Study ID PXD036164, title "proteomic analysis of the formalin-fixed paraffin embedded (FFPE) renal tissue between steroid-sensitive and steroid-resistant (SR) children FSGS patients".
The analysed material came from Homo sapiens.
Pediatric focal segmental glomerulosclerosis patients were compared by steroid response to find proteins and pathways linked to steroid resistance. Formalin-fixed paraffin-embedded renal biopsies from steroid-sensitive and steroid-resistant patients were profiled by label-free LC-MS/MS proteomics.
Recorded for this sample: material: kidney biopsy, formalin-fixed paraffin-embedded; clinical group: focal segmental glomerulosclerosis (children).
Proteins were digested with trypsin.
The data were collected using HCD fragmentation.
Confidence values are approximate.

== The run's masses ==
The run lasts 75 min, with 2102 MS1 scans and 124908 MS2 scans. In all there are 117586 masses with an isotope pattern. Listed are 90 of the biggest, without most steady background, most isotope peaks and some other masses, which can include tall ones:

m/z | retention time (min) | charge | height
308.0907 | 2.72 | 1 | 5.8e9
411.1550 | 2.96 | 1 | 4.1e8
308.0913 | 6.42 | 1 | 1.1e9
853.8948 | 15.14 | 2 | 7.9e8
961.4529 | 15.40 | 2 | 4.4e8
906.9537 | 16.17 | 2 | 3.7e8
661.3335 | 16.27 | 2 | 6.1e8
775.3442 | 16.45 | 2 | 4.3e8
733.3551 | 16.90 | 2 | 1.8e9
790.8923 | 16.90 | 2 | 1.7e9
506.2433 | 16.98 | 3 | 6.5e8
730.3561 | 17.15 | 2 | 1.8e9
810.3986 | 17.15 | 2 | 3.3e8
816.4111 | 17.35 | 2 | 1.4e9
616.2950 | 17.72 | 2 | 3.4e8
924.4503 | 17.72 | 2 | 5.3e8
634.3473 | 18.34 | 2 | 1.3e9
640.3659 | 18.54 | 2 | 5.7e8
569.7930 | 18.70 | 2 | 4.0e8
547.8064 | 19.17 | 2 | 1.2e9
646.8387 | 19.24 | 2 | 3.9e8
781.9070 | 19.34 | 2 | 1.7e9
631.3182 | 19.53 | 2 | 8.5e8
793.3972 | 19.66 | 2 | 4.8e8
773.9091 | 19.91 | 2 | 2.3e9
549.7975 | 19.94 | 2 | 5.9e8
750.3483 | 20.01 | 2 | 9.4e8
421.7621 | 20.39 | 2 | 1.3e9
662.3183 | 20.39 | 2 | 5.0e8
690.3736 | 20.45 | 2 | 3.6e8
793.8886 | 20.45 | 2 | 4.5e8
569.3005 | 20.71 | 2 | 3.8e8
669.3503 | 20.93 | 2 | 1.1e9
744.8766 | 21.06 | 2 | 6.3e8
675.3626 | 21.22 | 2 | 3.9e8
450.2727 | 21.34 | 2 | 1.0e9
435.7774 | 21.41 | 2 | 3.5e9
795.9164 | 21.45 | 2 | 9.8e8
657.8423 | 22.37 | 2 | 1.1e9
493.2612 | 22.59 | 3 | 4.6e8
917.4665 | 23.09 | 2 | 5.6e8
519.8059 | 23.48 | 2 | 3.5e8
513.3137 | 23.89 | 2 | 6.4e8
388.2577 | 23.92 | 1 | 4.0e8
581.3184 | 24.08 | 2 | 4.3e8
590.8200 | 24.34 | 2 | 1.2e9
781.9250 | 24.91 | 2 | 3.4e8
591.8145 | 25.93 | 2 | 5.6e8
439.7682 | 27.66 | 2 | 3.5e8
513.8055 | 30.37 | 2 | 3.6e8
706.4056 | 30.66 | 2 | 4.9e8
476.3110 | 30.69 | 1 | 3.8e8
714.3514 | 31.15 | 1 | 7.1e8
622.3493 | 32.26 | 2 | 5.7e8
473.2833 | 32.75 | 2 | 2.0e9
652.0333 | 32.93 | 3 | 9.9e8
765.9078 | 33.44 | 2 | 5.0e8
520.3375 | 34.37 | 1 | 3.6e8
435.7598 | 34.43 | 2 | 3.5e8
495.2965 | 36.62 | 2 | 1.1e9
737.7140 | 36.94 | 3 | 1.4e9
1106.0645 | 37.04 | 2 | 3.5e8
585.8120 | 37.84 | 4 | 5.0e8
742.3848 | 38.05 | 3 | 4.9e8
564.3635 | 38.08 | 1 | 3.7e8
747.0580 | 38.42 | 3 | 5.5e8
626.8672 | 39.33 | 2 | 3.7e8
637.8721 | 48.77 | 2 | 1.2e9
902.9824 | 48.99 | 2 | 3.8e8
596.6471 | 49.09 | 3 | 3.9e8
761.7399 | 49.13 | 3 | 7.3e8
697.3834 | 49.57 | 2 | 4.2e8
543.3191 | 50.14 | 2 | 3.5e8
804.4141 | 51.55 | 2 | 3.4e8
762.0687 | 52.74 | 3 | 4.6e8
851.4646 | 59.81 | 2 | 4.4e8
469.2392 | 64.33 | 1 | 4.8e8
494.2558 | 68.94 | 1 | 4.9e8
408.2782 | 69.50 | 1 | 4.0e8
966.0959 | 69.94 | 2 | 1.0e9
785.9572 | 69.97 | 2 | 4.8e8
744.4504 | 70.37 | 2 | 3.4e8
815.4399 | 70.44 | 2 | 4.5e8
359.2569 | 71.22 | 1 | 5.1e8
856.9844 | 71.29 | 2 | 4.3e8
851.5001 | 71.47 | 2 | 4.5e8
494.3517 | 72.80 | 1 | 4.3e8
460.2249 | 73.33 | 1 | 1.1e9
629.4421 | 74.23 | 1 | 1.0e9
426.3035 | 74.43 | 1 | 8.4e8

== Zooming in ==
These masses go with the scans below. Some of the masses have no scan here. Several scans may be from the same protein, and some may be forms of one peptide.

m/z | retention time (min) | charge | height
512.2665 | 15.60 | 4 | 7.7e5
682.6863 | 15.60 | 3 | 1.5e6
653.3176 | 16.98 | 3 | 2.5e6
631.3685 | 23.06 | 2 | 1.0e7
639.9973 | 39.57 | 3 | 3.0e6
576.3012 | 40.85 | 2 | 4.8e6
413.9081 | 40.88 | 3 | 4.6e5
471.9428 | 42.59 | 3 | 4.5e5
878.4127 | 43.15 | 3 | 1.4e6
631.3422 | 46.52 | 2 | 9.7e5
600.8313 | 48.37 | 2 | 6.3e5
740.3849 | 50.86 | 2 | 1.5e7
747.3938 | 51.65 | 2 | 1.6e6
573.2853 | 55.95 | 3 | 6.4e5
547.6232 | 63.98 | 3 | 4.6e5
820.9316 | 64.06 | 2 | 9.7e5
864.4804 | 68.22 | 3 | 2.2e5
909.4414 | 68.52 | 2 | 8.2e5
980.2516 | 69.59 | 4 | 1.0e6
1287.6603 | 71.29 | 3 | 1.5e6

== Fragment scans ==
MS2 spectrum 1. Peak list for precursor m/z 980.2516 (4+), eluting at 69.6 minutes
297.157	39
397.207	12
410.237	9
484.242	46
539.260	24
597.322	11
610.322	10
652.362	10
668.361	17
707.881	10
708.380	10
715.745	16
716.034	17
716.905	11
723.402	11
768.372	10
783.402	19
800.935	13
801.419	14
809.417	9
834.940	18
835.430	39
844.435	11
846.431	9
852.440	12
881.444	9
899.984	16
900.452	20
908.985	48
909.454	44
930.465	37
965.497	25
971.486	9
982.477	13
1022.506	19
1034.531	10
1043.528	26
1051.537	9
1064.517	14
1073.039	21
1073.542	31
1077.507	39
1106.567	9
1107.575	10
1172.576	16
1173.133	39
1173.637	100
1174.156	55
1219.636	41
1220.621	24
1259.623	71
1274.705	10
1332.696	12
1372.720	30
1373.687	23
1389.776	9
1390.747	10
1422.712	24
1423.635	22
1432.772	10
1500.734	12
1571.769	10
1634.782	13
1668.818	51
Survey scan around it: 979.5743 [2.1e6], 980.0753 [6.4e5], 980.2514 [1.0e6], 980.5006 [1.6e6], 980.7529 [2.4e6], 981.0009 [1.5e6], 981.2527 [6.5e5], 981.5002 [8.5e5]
Peak labels: y3 = 397.207, y4 = 484.242, y5 = 597.322, y6 = 668.361, y7 = 783.402, y8 = 930.465, y9 = 1043.528, y10 = 1172.576, y11 = 1259.623, y12 = 1372.720, y13 = 1500.734, y14 = 1571.769, y15 = 1668.818, y15^2+ = 834.940, y30^3+ = 1073.542, b27^2+ = 1373.687, y25-18^2+ = 1332.696, b17-18^2+ = 844.435, PAQ internal = 297.157, PAQI internal = 410.237
Candidate peptides: {"VMAVDALASSH(+57.02)PLSTPASEINTPAQISELFDAISYSK": "20%", "VMAVDALASSHPLSTPASE(+57.02)INTPAQISELFDAISYSK": "10%"}
Protein: Aminopeptidase N (ANPEP, P15144), if the peptide is right

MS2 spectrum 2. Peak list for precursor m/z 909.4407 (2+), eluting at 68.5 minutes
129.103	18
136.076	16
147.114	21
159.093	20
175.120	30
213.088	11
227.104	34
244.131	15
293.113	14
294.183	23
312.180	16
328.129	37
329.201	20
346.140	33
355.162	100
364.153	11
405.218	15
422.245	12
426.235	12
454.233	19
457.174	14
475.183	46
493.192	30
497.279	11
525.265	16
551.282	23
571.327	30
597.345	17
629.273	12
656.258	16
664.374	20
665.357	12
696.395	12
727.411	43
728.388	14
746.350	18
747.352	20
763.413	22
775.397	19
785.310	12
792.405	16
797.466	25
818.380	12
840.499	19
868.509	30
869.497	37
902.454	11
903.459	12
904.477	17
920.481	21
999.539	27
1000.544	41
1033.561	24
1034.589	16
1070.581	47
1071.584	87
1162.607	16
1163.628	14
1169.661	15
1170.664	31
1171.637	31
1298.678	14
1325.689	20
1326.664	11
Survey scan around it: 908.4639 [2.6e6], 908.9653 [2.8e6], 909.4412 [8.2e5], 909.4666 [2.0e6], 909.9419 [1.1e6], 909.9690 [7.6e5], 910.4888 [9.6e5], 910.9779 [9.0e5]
Peak labels: y1 = 147.114, y2 = 294.183, y3 = 422.245, y4 = 551.282, y5 = 664.374, y7 = 920.481, y8 = 1033.561, y9 = 1162.607, y10 = 1325.689, b3 = 364.153, b4 = 493.192, b5 = 656.258, b6 = 785.310, y1-18 = 129.103, y3-17 = 405.218, y6-17 = 775.397, y7-17 = 903.459, b3-18 = 346.140, b4-18 = 475.183, imm Y = 136.076
Candidate peptides: {"(+27.99)-FSTEYELQQLEQFK": "85%"}
Protein: Aminopeptidase N (ANPEP, P15144)

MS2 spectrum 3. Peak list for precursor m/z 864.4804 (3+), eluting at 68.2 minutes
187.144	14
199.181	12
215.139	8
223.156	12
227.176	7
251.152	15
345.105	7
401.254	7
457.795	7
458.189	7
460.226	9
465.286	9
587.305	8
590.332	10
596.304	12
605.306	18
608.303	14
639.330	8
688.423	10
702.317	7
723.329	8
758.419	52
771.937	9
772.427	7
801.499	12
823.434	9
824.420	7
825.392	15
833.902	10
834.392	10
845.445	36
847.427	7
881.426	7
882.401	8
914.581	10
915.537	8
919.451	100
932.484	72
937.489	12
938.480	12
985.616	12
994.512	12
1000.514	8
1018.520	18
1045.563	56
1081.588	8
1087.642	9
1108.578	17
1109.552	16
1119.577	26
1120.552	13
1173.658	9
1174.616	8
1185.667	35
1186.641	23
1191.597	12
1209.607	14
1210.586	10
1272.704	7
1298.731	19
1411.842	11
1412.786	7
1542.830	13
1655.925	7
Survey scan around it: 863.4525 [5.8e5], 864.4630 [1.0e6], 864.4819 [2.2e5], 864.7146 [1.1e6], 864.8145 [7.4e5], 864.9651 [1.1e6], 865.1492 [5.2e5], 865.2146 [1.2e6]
Peak labels: y6 = 608.303, y7 = 723.329, y9 = 919.451, y9^2+ = 460.226, y10 = 1018.520, y11 = 1119.577, b2 = 251.152, b6 = 688.423, b7 = 801.499, b7^2+ = 401.254, b8 = 914.581, b8^2+ = 457.795, b9 = 985.616, y10-18 = 1000.514, b16-17 = 1655.925, a2 = 223.156
Candidate peptides: {"HIPIQVILATGESLTVPVDSASTSR": "90%"}
Protein: Unconventional myosin-VIIb (MYO7B, Q6PIF6)

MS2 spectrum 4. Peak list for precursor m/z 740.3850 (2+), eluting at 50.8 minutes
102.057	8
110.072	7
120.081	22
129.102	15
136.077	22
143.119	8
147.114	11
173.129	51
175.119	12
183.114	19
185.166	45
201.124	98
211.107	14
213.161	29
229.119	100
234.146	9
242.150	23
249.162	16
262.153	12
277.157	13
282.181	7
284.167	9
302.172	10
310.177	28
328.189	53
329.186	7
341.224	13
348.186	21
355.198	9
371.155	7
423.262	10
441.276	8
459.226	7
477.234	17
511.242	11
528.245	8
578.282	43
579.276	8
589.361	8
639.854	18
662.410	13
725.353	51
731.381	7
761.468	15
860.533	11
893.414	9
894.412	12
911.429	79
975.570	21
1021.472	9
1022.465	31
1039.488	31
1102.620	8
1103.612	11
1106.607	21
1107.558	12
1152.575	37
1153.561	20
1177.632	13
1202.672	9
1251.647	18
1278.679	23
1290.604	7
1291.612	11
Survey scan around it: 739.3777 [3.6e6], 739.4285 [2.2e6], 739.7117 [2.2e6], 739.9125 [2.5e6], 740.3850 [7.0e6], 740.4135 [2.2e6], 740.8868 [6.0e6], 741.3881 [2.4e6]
Peak labels: y1 = 147.114, y2 = 234.146, y3 = 348.186, y4 = 477.234, y5 = 578.282, y6 = 725.353, y7 = 911.429, y8 = 1039.488, y9 = 1152.575, y10 = 1251.647, b2 = 229.119, b3 = 328.189, b4 = 441.276, y1-18 = 129.102, y4-18 = 459.226, y7-18 = 893.414, y7-17 = 894.412, y8-18 = 1021.472, y8-17 = 1022.465, y8-18^2+ = 511.242, b2-18 = 211.107, b3-18 = 310.177, b4-18 = 423.262, a1 = 102.057, a2 = 201.124, prec-18^2+ = 731.381, VL-28 internal = 185.166, VL internal = 213.161, LQ internal = 242.150, imm F = 120.081
Candidate peptides: {"EVVLQWFTENSK": "99%"}
Protein: Aminopeptidase N (ANPEP, P15144)

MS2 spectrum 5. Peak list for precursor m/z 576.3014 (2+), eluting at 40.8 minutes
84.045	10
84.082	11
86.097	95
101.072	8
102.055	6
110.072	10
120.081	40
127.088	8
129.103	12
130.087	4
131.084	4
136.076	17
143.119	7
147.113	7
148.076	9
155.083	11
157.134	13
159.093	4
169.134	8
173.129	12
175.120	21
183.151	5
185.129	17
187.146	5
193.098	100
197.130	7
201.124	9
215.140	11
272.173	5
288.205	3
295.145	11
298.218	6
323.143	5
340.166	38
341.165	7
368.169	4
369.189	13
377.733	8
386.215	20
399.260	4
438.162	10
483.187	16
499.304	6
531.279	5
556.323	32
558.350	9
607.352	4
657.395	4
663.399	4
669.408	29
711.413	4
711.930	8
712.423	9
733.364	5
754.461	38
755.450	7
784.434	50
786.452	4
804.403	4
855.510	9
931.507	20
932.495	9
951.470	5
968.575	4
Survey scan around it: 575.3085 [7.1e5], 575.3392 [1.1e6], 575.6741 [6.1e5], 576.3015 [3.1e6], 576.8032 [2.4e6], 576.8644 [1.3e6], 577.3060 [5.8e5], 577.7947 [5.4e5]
Peak labels: y1 = 175.120, y4 = 531.279, y6 = 733.364, y7 = 804.403, y8 = 951.470, b2 = 201.124, a2 = 173.129, imm Q-17 = 84.045, imm L/I = 86.097, imm Q = 101.072, imm F = 120.081
Candidate peptides: {"SIFAMALQDR": "99%"}
Protein: Unconventional myosin-VIIb (MYO7B, Q6PIF6)

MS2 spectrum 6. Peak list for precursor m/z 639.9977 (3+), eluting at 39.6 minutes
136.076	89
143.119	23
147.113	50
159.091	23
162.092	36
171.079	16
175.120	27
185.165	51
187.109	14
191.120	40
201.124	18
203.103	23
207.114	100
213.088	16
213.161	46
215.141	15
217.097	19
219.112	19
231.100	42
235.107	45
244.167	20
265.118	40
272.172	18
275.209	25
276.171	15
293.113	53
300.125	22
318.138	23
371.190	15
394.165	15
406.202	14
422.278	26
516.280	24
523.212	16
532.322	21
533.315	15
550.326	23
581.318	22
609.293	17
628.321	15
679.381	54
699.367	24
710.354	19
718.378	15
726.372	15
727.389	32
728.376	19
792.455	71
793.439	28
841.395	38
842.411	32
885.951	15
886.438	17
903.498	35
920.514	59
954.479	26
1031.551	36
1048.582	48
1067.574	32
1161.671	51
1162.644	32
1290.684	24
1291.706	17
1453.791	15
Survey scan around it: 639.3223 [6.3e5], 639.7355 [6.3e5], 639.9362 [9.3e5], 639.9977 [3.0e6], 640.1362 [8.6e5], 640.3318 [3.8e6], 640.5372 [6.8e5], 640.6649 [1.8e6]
Peak labels: y1 = 147.113, y2 = 275.209, y3 = 422.278, y4 = 550.326, y5 = 679.381, y6 = 792.455, y7 = 920.514, y8 = 1048.582, y9 = 1161.671, y10 = 1290.684, y11 = 1453.791, y11^2+ = 727.389, y14^2+ = 885.951, b2 = 235.107, b14^2+ = 886.438, y4-18 = 532.322, y4-17 = 533.315, y7-17 = 903.498, y8-17 = 1031.551, y8-17^2+ = 516.280, y11-18^2+ = 718.378, b2-18 = 217.097, a2 = 207.114, EY-28 internal = 265.118, FK internal = 276.171, EY internal = 293.113, ELQ internal = 371.190, imm Y = 136.076
Candidate peptides: {"FSTEYELQQLEQFKK": "99%"}
Protein: Aminopeptidase N (ANPEP, P15144)

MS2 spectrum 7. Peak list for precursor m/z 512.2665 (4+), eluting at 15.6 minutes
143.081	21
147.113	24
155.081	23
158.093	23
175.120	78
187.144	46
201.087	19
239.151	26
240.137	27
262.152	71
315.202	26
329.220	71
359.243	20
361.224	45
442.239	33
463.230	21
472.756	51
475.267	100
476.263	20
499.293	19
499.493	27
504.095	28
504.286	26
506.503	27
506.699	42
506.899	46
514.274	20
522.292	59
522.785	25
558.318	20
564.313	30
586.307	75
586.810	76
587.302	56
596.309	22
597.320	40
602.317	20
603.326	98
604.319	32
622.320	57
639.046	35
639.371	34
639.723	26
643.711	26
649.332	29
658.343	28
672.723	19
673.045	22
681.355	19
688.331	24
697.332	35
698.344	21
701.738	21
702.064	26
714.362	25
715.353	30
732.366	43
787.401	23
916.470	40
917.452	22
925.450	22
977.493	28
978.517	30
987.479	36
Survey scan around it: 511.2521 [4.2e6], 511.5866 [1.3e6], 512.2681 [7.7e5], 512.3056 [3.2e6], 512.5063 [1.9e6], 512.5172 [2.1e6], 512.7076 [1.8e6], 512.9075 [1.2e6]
Peak labels: y1 = 175.120, y2 = 262.152, y3 = 361.224, y4 = 475.267, y5 = 603.326, y6 = 732.366, b8^2+ = 472.756, b9^2+ = 522.292, b10^2+ = 586.810, b11^2+ = 622.320, y1-17 = 158.093, y5-17 = 586.307, y6-18 = 714.362, y6-17 = 715.353, b2-18 = 239.151, b2-17 = 240.137, b12-17^2+ = 649.332
Candidate peptides: {"KQPPHQVEVEAAEQNVSR": "90%"}
Protein: Unconventional myosin-VIIb (MYO7B, Q6PIF6)

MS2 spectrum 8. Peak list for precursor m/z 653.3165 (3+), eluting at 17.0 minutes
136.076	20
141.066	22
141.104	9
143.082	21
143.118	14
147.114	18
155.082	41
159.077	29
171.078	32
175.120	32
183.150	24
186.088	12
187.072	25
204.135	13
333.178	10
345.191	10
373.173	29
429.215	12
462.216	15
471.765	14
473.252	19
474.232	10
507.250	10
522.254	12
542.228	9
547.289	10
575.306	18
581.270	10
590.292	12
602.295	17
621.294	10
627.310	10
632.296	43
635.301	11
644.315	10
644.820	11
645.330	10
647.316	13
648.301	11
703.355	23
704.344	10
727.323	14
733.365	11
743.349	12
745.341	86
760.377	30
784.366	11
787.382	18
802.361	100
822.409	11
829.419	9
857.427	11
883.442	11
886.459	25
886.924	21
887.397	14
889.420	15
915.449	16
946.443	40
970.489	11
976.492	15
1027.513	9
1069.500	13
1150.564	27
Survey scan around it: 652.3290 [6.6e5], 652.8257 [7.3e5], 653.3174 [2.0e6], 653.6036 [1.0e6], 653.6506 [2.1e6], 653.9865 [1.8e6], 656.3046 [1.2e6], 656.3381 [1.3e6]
Peak labels: y1 = 147.114, y2 = 204.135, y3 = 333.178, y4 = 462.216, y6 = 632.296, y7 = 745.341, y7^2+ = 373.173, y8 = 802.361, y9 = 915.449, b2 = 187.072, b9 = 889.420, b10 = 946.443, b11^2+ = 522.254, y7-18 = 727.323, y12-18^2+ = 590.292, b8-18 = 743.349, a2 = 159.077, prec-18^3+ = 647.316, P(+15.99)G-28 internal = 143.082, GP internal = 155.082, P(+15.99)G internal = 171.078, QG internal = 186.088
Candidate peptides: {"GEP(+15.99)GPHGIQGPIGP(+15.99)P(+15.99)GEEGK": "65%"}
Protein: Collagen alpha-2(V) chain (COL5A2, P05997), if the peptide is right

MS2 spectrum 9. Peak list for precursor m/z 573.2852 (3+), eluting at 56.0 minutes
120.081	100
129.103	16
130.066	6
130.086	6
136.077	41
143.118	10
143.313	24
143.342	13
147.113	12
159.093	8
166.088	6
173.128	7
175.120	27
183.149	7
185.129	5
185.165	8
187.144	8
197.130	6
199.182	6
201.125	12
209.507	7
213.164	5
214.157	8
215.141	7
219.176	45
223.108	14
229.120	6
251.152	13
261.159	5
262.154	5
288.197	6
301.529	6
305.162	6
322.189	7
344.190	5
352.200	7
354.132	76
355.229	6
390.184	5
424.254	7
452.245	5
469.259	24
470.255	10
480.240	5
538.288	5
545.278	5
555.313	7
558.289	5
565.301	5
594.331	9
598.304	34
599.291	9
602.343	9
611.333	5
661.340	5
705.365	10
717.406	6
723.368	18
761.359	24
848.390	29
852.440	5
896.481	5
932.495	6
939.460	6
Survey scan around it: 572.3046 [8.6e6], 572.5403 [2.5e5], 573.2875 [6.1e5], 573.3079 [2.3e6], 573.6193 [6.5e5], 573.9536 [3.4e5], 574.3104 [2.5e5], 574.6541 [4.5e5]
Peak labels: y1 = 175.120, y2 = 322.189, y3 = 469.259, y4 = 598.304, y5 = 761.359, y6 = 848.390, b2 = 251.152, b3 = 352.200, b5 = 594.331, b6 = 723.368, y2-17 = 305.162, b6-18 = 705.365, b7-18 = 852.440, b8-18 = 939.460, TL-28 internal = 187.144, TL-18 internal = 197.130, TL internal = 215.141, imm F = 120.081, imm Y = 136.077
Candidate peptides: {"LHTLEEFSYEFFR": "99%"}
Protein: Unconventional myosin-VIIb (MYO7B, Q6PIF6)

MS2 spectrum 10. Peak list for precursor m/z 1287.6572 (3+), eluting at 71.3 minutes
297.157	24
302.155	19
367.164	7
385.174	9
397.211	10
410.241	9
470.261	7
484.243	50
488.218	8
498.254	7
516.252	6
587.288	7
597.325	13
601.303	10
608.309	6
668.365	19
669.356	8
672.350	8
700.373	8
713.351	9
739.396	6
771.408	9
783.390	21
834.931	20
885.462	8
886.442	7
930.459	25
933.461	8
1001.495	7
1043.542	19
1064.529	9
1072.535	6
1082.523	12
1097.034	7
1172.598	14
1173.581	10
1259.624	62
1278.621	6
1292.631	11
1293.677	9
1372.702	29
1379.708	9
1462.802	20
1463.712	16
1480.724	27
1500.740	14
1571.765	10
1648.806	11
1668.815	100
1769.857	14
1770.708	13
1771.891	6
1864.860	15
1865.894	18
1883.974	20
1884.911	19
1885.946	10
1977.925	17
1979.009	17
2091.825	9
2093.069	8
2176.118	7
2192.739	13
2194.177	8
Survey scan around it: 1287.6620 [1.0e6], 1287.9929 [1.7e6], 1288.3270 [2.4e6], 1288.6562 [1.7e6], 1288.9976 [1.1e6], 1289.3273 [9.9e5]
Peak labels: y3 = 397.211, y4 = 484.243, y5 = 597.325, y6 = 668.365, y7 = 783.390, y8 = 930.459, y9 = 1043.542, y10 = 1172.598, y11 = 1259.624, y12 = 1372.702, y13 = 1500.740, y15^2+ = 834.931, y16^2+ = 885.462, y17 = 1883.974, b3 = 302.155, b5 = 516.252, b6 = 587.288, b7 = 700.373, b8 = 771.408, b11 = 1082.523, b14 = 1379.708, b15 = 1480.724, b22^2+ = 1097.034, y17-18^2+ = 933.461, y18-18 = 1979.009, y34-17^2+ = 1771.891, b11-18 = 1064.529, PAQ internal = 297.157, PASE internal = 385.174, PAQI internal = 410.241, PASEI internal = 498.254
Candidate peptides: {"VMAVDALASSHPLSTPASEINTPAQISELFDAISYSK": "99%"}
Protein: Aminopeptidase N (ANPEP, P15144)

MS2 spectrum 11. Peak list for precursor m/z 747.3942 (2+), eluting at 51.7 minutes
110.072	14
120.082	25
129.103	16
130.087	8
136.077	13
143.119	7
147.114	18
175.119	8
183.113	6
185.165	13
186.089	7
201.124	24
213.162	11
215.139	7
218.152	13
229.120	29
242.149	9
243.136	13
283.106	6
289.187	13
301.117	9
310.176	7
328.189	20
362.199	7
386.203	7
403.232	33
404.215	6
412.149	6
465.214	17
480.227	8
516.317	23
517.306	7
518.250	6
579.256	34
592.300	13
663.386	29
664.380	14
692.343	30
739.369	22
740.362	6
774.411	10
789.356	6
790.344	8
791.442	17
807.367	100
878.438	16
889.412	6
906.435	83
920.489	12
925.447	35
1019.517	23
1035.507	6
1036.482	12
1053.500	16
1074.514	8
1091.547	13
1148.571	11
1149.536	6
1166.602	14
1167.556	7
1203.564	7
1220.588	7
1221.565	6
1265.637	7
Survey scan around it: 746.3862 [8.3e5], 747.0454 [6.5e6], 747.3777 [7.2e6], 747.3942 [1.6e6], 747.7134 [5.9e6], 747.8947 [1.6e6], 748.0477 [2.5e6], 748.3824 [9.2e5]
Relative to scan 4, the neutral mass is about 14.02 Da heavier. Recurring here: scan 4's b2, b3 and y1. Shifted by that mass: that scan's y5 to 592.300, y6 to 739.369, y7 to 925.447, y8 to 1053.500, y9 to 1166.602.
Peak labels: y1 = 147.114, y5 = 592.300, y6 = 739.369, y7 = 925.447, y8 = 1053.500, y9 = 1166.602, b2 = 229.120, b3 = 328.189, y1-18 = 129.103, y1-17 = 130.087, y8-18 = 1035.507, y8-17 = 1036.482, y8-18^2+ = 518.250, y9-18 = 1148.571, b3-18 = 310.176, a2 = 201.124, imm F = 120.082
Candidate peptides: {"EVVLQWFTE(+14.02)NSK": "70%"}
Protein: Aminopeptidase N (ANPEP, P15144), if the peptide is right

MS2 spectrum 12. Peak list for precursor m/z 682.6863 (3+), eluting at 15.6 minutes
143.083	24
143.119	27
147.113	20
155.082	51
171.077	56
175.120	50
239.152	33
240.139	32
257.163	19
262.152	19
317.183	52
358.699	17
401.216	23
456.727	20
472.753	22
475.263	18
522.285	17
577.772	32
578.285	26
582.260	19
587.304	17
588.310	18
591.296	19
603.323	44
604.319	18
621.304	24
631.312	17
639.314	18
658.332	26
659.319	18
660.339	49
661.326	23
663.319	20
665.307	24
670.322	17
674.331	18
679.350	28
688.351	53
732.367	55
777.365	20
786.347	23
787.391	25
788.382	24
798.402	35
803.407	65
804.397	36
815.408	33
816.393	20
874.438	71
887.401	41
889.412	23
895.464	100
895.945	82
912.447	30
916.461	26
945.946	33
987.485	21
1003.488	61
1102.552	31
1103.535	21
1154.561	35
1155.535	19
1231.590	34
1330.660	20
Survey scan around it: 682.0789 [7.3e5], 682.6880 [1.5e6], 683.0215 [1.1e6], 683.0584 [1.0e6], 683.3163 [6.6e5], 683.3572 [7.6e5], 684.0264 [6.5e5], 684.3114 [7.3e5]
Same neutral mass as scan 7, at another charge and at about the same time. Recurring here: that scan's b8^2+, b9^2+, y1, y2, y4, y5 and y6.
Peak labels: y1 = 175.120, y2 = 262.152, y4 = 475.263, y5 = 603.323, y6 = 732.367, y7 = 803.407, y8 = 874.438, y9 = 1003.488, y10 = 1102.552, y11 = 1231.590, y12 = 1330.660, y14^2+ = 798.402, b2 = 257.163, b6^2+ = 358.699, b8^2+ = 472.753, b9^2+ = 522.285, b2-18 = 239.152, b2-17 = 240.139, b10-17^2+ = 578.285
Candidate peptides: {"KQPPHQVEVEAAEQNVSR": "90%"}
Protein: Unconventional myosin-VIIb (MYO7B, Q6PIF6)

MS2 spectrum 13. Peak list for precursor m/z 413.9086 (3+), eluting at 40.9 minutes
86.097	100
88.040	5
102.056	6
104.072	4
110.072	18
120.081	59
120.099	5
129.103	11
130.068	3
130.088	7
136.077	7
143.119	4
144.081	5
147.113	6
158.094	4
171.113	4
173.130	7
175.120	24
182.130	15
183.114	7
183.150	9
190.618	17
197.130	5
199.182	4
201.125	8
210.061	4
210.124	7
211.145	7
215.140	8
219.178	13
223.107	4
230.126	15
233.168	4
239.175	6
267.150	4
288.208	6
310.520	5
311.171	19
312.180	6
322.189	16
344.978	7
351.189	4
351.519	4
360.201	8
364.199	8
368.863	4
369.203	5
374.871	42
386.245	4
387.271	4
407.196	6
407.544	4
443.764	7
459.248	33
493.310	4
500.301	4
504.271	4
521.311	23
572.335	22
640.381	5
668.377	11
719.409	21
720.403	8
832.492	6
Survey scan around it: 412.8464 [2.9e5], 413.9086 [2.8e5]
Peak labels: y1 = 175.120, y2 = 322.189, y3 = 459.248, y3^2+ = 230.126, y4 = 572.335, y5 = 719.409, y5^2+ = 360.201, y6 = 832.492, y7^3+ = 310.520, b3 = 311.171, b5 = 521.311, b6 = 668.377, y1-17 = 158.094, b2-18 = 210.124, a6 = 640.381, VT(-18.01) internal = 183.114, PL-28 internal = 183.150, PL internal = 211.145, imm L/I = 86.097, imm H = 110.072, imm F = 120.081
Candidate peptides: {"QVT(-18.01)PLFIHFR": "85%"}
Protein: Aminopeptidase N (ANPEP, P15144)

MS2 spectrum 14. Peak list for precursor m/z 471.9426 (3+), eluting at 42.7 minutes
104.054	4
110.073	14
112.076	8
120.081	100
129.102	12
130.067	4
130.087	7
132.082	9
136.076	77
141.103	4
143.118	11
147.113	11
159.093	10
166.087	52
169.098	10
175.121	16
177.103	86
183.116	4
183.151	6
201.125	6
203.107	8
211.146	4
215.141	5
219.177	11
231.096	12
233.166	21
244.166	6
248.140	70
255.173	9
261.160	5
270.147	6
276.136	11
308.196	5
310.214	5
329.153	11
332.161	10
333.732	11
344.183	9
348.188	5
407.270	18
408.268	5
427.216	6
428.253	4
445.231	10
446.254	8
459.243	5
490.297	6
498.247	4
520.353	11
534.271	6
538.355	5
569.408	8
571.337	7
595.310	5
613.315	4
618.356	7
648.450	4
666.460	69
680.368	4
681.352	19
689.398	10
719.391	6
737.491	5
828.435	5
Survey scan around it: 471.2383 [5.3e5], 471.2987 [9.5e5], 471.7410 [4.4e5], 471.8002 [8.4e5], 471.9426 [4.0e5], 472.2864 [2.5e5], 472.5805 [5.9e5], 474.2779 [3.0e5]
Peak labels: -
Candidate peptides: none found

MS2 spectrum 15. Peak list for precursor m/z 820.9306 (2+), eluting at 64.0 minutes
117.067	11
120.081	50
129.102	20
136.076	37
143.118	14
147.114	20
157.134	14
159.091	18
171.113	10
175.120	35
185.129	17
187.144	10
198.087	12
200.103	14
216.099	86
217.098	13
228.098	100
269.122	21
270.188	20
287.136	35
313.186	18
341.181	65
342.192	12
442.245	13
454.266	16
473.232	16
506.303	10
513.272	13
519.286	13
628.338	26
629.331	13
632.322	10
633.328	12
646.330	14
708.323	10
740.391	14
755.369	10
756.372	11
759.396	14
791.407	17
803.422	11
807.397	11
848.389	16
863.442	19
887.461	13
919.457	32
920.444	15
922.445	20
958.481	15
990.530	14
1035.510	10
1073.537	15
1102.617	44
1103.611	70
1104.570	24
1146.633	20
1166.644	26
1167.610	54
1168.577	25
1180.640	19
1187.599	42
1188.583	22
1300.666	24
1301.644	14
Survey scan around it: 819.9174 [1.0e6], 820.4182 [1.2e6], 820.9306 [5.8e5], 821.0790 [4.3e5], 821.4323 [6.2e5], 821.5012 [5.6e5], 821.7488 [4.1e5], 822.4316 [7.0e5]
Peak labels: y1 = 147.114, y4 = 442.245, y5 = 513.272, y7 = 740.391, y8 = 887.461, y10 = 1073.537, y11 = 1187.599, y12 = 1300.666, b2 = 228.098, b3 = 341.181, b4 = 454.266, y1-18 = 129.102, a2 = 200.103, a3 = 313.186, imm F = 120.081
Candidate peptides: {"(+27.99)-AQIINDAFNLASAHK": "85%"}
Protein: Aminopeptidase N (ANPEP, P15144)

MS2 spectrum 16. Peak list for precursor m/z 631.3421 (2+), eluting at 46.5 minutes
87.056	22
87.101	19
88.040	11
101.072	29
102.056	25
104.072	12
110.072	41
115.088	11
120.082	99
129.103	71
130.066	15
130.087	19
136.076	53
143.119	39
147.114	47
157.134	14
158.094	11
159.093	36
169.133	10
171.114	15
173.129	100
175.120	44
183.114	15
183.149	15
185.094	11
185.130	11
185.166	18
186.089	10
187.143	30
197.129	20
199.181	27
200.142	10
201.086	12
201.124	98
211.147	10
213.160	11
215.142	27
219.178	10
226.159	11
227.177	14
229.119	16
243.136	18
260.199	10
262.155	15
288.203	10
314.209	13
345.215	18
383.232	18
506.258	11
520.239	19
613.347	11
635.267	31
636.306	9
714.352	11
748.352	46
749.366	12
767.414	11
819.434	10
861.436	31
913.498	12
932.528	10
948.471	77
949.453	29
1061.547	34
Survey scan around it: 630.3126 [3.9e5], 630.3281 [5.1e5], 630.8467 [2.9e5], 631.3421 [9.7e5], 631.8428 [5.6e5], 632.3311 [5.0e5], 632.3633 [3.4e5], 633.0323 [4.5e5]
Peak labels: y1 = 175.120, y2 = 262.155, y4 = 520.239, y5 = 635.267, y6 = 748.352, y7 = 861.436, y8 = 948.471, y9 = 1061.547, b2 = 201.124, b3 = 314.209, y1-17 = 158.094, b2-18 = 183.114, b4-18 = 383.232, a2 = 173.129, imm D = 88.040, imm E = 102.056
Candidate peptides: {"SIISLLDEESR": "99%"}
Protein: Unconventional myosin-VIIb (MYO7B, Q6PIF6)

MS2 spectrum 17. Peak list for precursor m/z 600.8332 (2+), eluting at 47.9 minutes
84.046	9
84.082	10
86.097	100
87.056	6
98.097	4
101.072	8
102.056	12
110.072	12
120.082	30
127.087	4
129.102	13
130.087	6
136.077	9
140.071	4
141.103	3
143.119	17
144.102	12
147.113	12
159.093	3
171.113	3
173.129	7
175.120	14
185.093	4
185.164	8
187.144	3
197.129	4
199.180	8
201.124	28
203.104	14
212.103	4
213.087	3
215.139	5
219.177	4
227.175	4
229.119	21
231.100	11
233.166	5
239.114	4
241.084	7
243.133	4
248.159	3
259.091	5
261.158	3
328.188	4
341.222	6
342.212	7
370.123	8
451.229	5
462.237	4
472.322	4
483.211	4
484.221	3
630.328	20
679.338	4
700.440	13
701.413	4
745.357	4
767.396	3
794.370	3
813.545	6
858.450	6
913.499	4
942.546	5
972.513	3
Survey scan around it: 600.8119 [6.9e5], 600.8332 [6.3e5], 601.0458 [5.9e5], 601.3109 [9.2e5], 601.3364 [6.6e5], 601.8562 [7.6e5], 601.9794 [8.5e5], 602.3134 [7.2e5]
Peak labels: y1 = 175.120, y4 = 472.322, y6 = 700.440, y8 = 942.546, b2 = 259.091, y3-17 = 342.212, b2-18 = 241.084, b3-18 = 370.123, b4-18 = 483.211, a1 = 102.056, a2 = 231.100, imm L/I = 86.097
Candidate peptides: {"EEELVELLAR": "90%"}
Protein: Unconventional myosin-VIIb (MYO7B, Q6PIF6)

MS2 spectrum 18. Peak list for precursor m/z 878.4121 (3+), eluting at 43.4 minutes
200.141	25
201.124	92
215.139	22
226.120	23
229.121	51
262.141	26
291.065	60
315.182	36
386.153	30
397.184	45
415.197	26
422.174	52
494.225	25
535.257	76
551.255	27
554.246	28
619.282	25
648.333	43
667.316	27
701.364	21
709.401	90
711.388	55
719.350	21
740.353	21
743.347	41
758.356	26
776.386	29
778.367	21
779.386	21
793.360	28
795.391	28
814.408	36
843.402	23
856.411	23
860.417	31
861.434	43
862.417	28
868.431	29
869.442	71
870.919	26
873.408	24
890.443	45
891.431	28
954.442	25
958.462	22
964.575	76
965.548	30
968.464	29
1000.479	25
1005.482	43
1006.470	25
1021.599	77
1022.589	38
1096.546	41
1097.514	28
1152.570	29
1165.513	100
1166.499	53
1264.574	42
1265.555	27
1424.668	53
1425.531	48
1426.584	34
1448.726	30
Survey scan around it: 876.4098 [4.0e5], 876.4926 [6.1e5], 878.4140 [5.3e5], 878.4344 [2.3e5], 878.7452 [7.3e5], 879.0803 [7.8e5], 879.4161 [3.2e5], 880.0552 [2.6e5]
Peak labels: y2 = 262.141, y3 = 422.174, y4 = 535.257, y5 = 648.333, y7 = 776.386, y8 = 890.443, y9 = 1005.482, y10 = 1165.513, y11 = 1264.574, b2 = 229.121, b3 = 415.197, b6 = 711.388, b8 = 968.464, b9 = 1096.546, y6-18 = 701.364, y8-17 = 873.408, y9-18^2+ = 494.225, b3-18 = 397.184, b19-18^2+ = 1097.514, a2 = 201.124, PC(+57.02)Q internal = 386.153, PAPC(+57.02)Q internal = 554.246
Candidate peptides: {"DIWKPAPC(+57.02)QIC(+57.02)VC(+57.02)DNGAILC(+57.02)DK": "99%"}
Protein: Collagen alpha-2(V) chain (COL5A2, P05997)

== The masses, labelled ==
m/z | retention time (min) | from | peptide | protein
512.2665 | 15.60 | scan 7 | KQPPHQVEVEAAEQNVSR | MYO7B
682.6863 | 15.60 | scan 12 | KQPPHQVEVEAAEQNVSR | MYO7B
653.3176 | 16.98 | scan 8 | GEP(+15.99)GPHGIQGPIGP(+15.99)P(+15.99)GEEGK (uncertain) | COL5A2, if the peptide is right
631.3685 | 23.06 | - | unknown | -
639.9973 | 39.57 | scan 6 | FSTEYELQQLEQFKK | ANPEP
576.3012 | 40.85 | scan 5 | SIFAMALQDR | MYO7B
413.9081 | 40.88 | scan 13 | QVT(-18.01)PLFIHFR | ANPEP
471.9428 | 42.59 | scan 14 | unknown | -
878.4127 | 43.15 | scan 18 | DIWKPAPC(+57.02)QIC(+57.02)VC(+57.02)DNGAILC(+57.02)DK | COL5A2
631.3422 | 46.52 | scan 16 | SIISLLDEESR | MYO7B
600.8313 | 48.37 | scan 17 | EEELVELLAR | MYO7B
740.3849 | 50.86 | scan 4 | EVVLQWFTENSK | ANPEP
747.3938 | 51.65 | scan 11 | EVVLQWFTE(+14.02)NSK (uncertain) | ANPEP, if the peptide is right
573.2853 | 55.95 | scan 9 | LHTLEEFSYEFFR | MYO7B
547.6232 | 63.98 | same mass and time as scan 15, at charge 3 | (+27.99)-AQIINDAFNLASAHK | ANPEP
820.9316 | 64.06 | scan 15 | (+27.99)-AQIINDAFNLASAHK | ANPEP
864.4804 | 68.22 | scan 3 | HIPIQVILATGESLTVPVDSASTSR | MYO7B
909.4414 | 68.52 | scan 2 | (+27.99)-FSTEYELQQLEQFK | ANPEP
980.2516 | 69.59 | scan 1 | VMAVDALASSH(+57.02)PLSTPASEINTPAQISELFDAISYSK (only a guess) | ANPEP, if the peptide is right
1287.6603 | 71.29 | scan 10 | VMAVDALASSHPLSTPASEINTPAQISELFDAISYSK | ANPEP

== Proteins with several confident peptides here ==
- Scans 2, 4, 6, 10, 13 and 15: 6 peptides of Aminopeptidase N (ANPEP, P15144). These scans cover residues 443-479, 659-673, 725-734, 909-923 and 956-967 of its 967 residues. Scans 1 and 11 may belong here too.
- Scans 3, 5, 7, 9, 12, 16 and 17: 6 peptides of Unconventional myosin-VIIb (MYO7B, Q6PIF6). These scans cover residues 505-515, 1196-1220, 1324-1333, 1503-1512, 1608-1620 and 1781-1798 of its 2116 residues.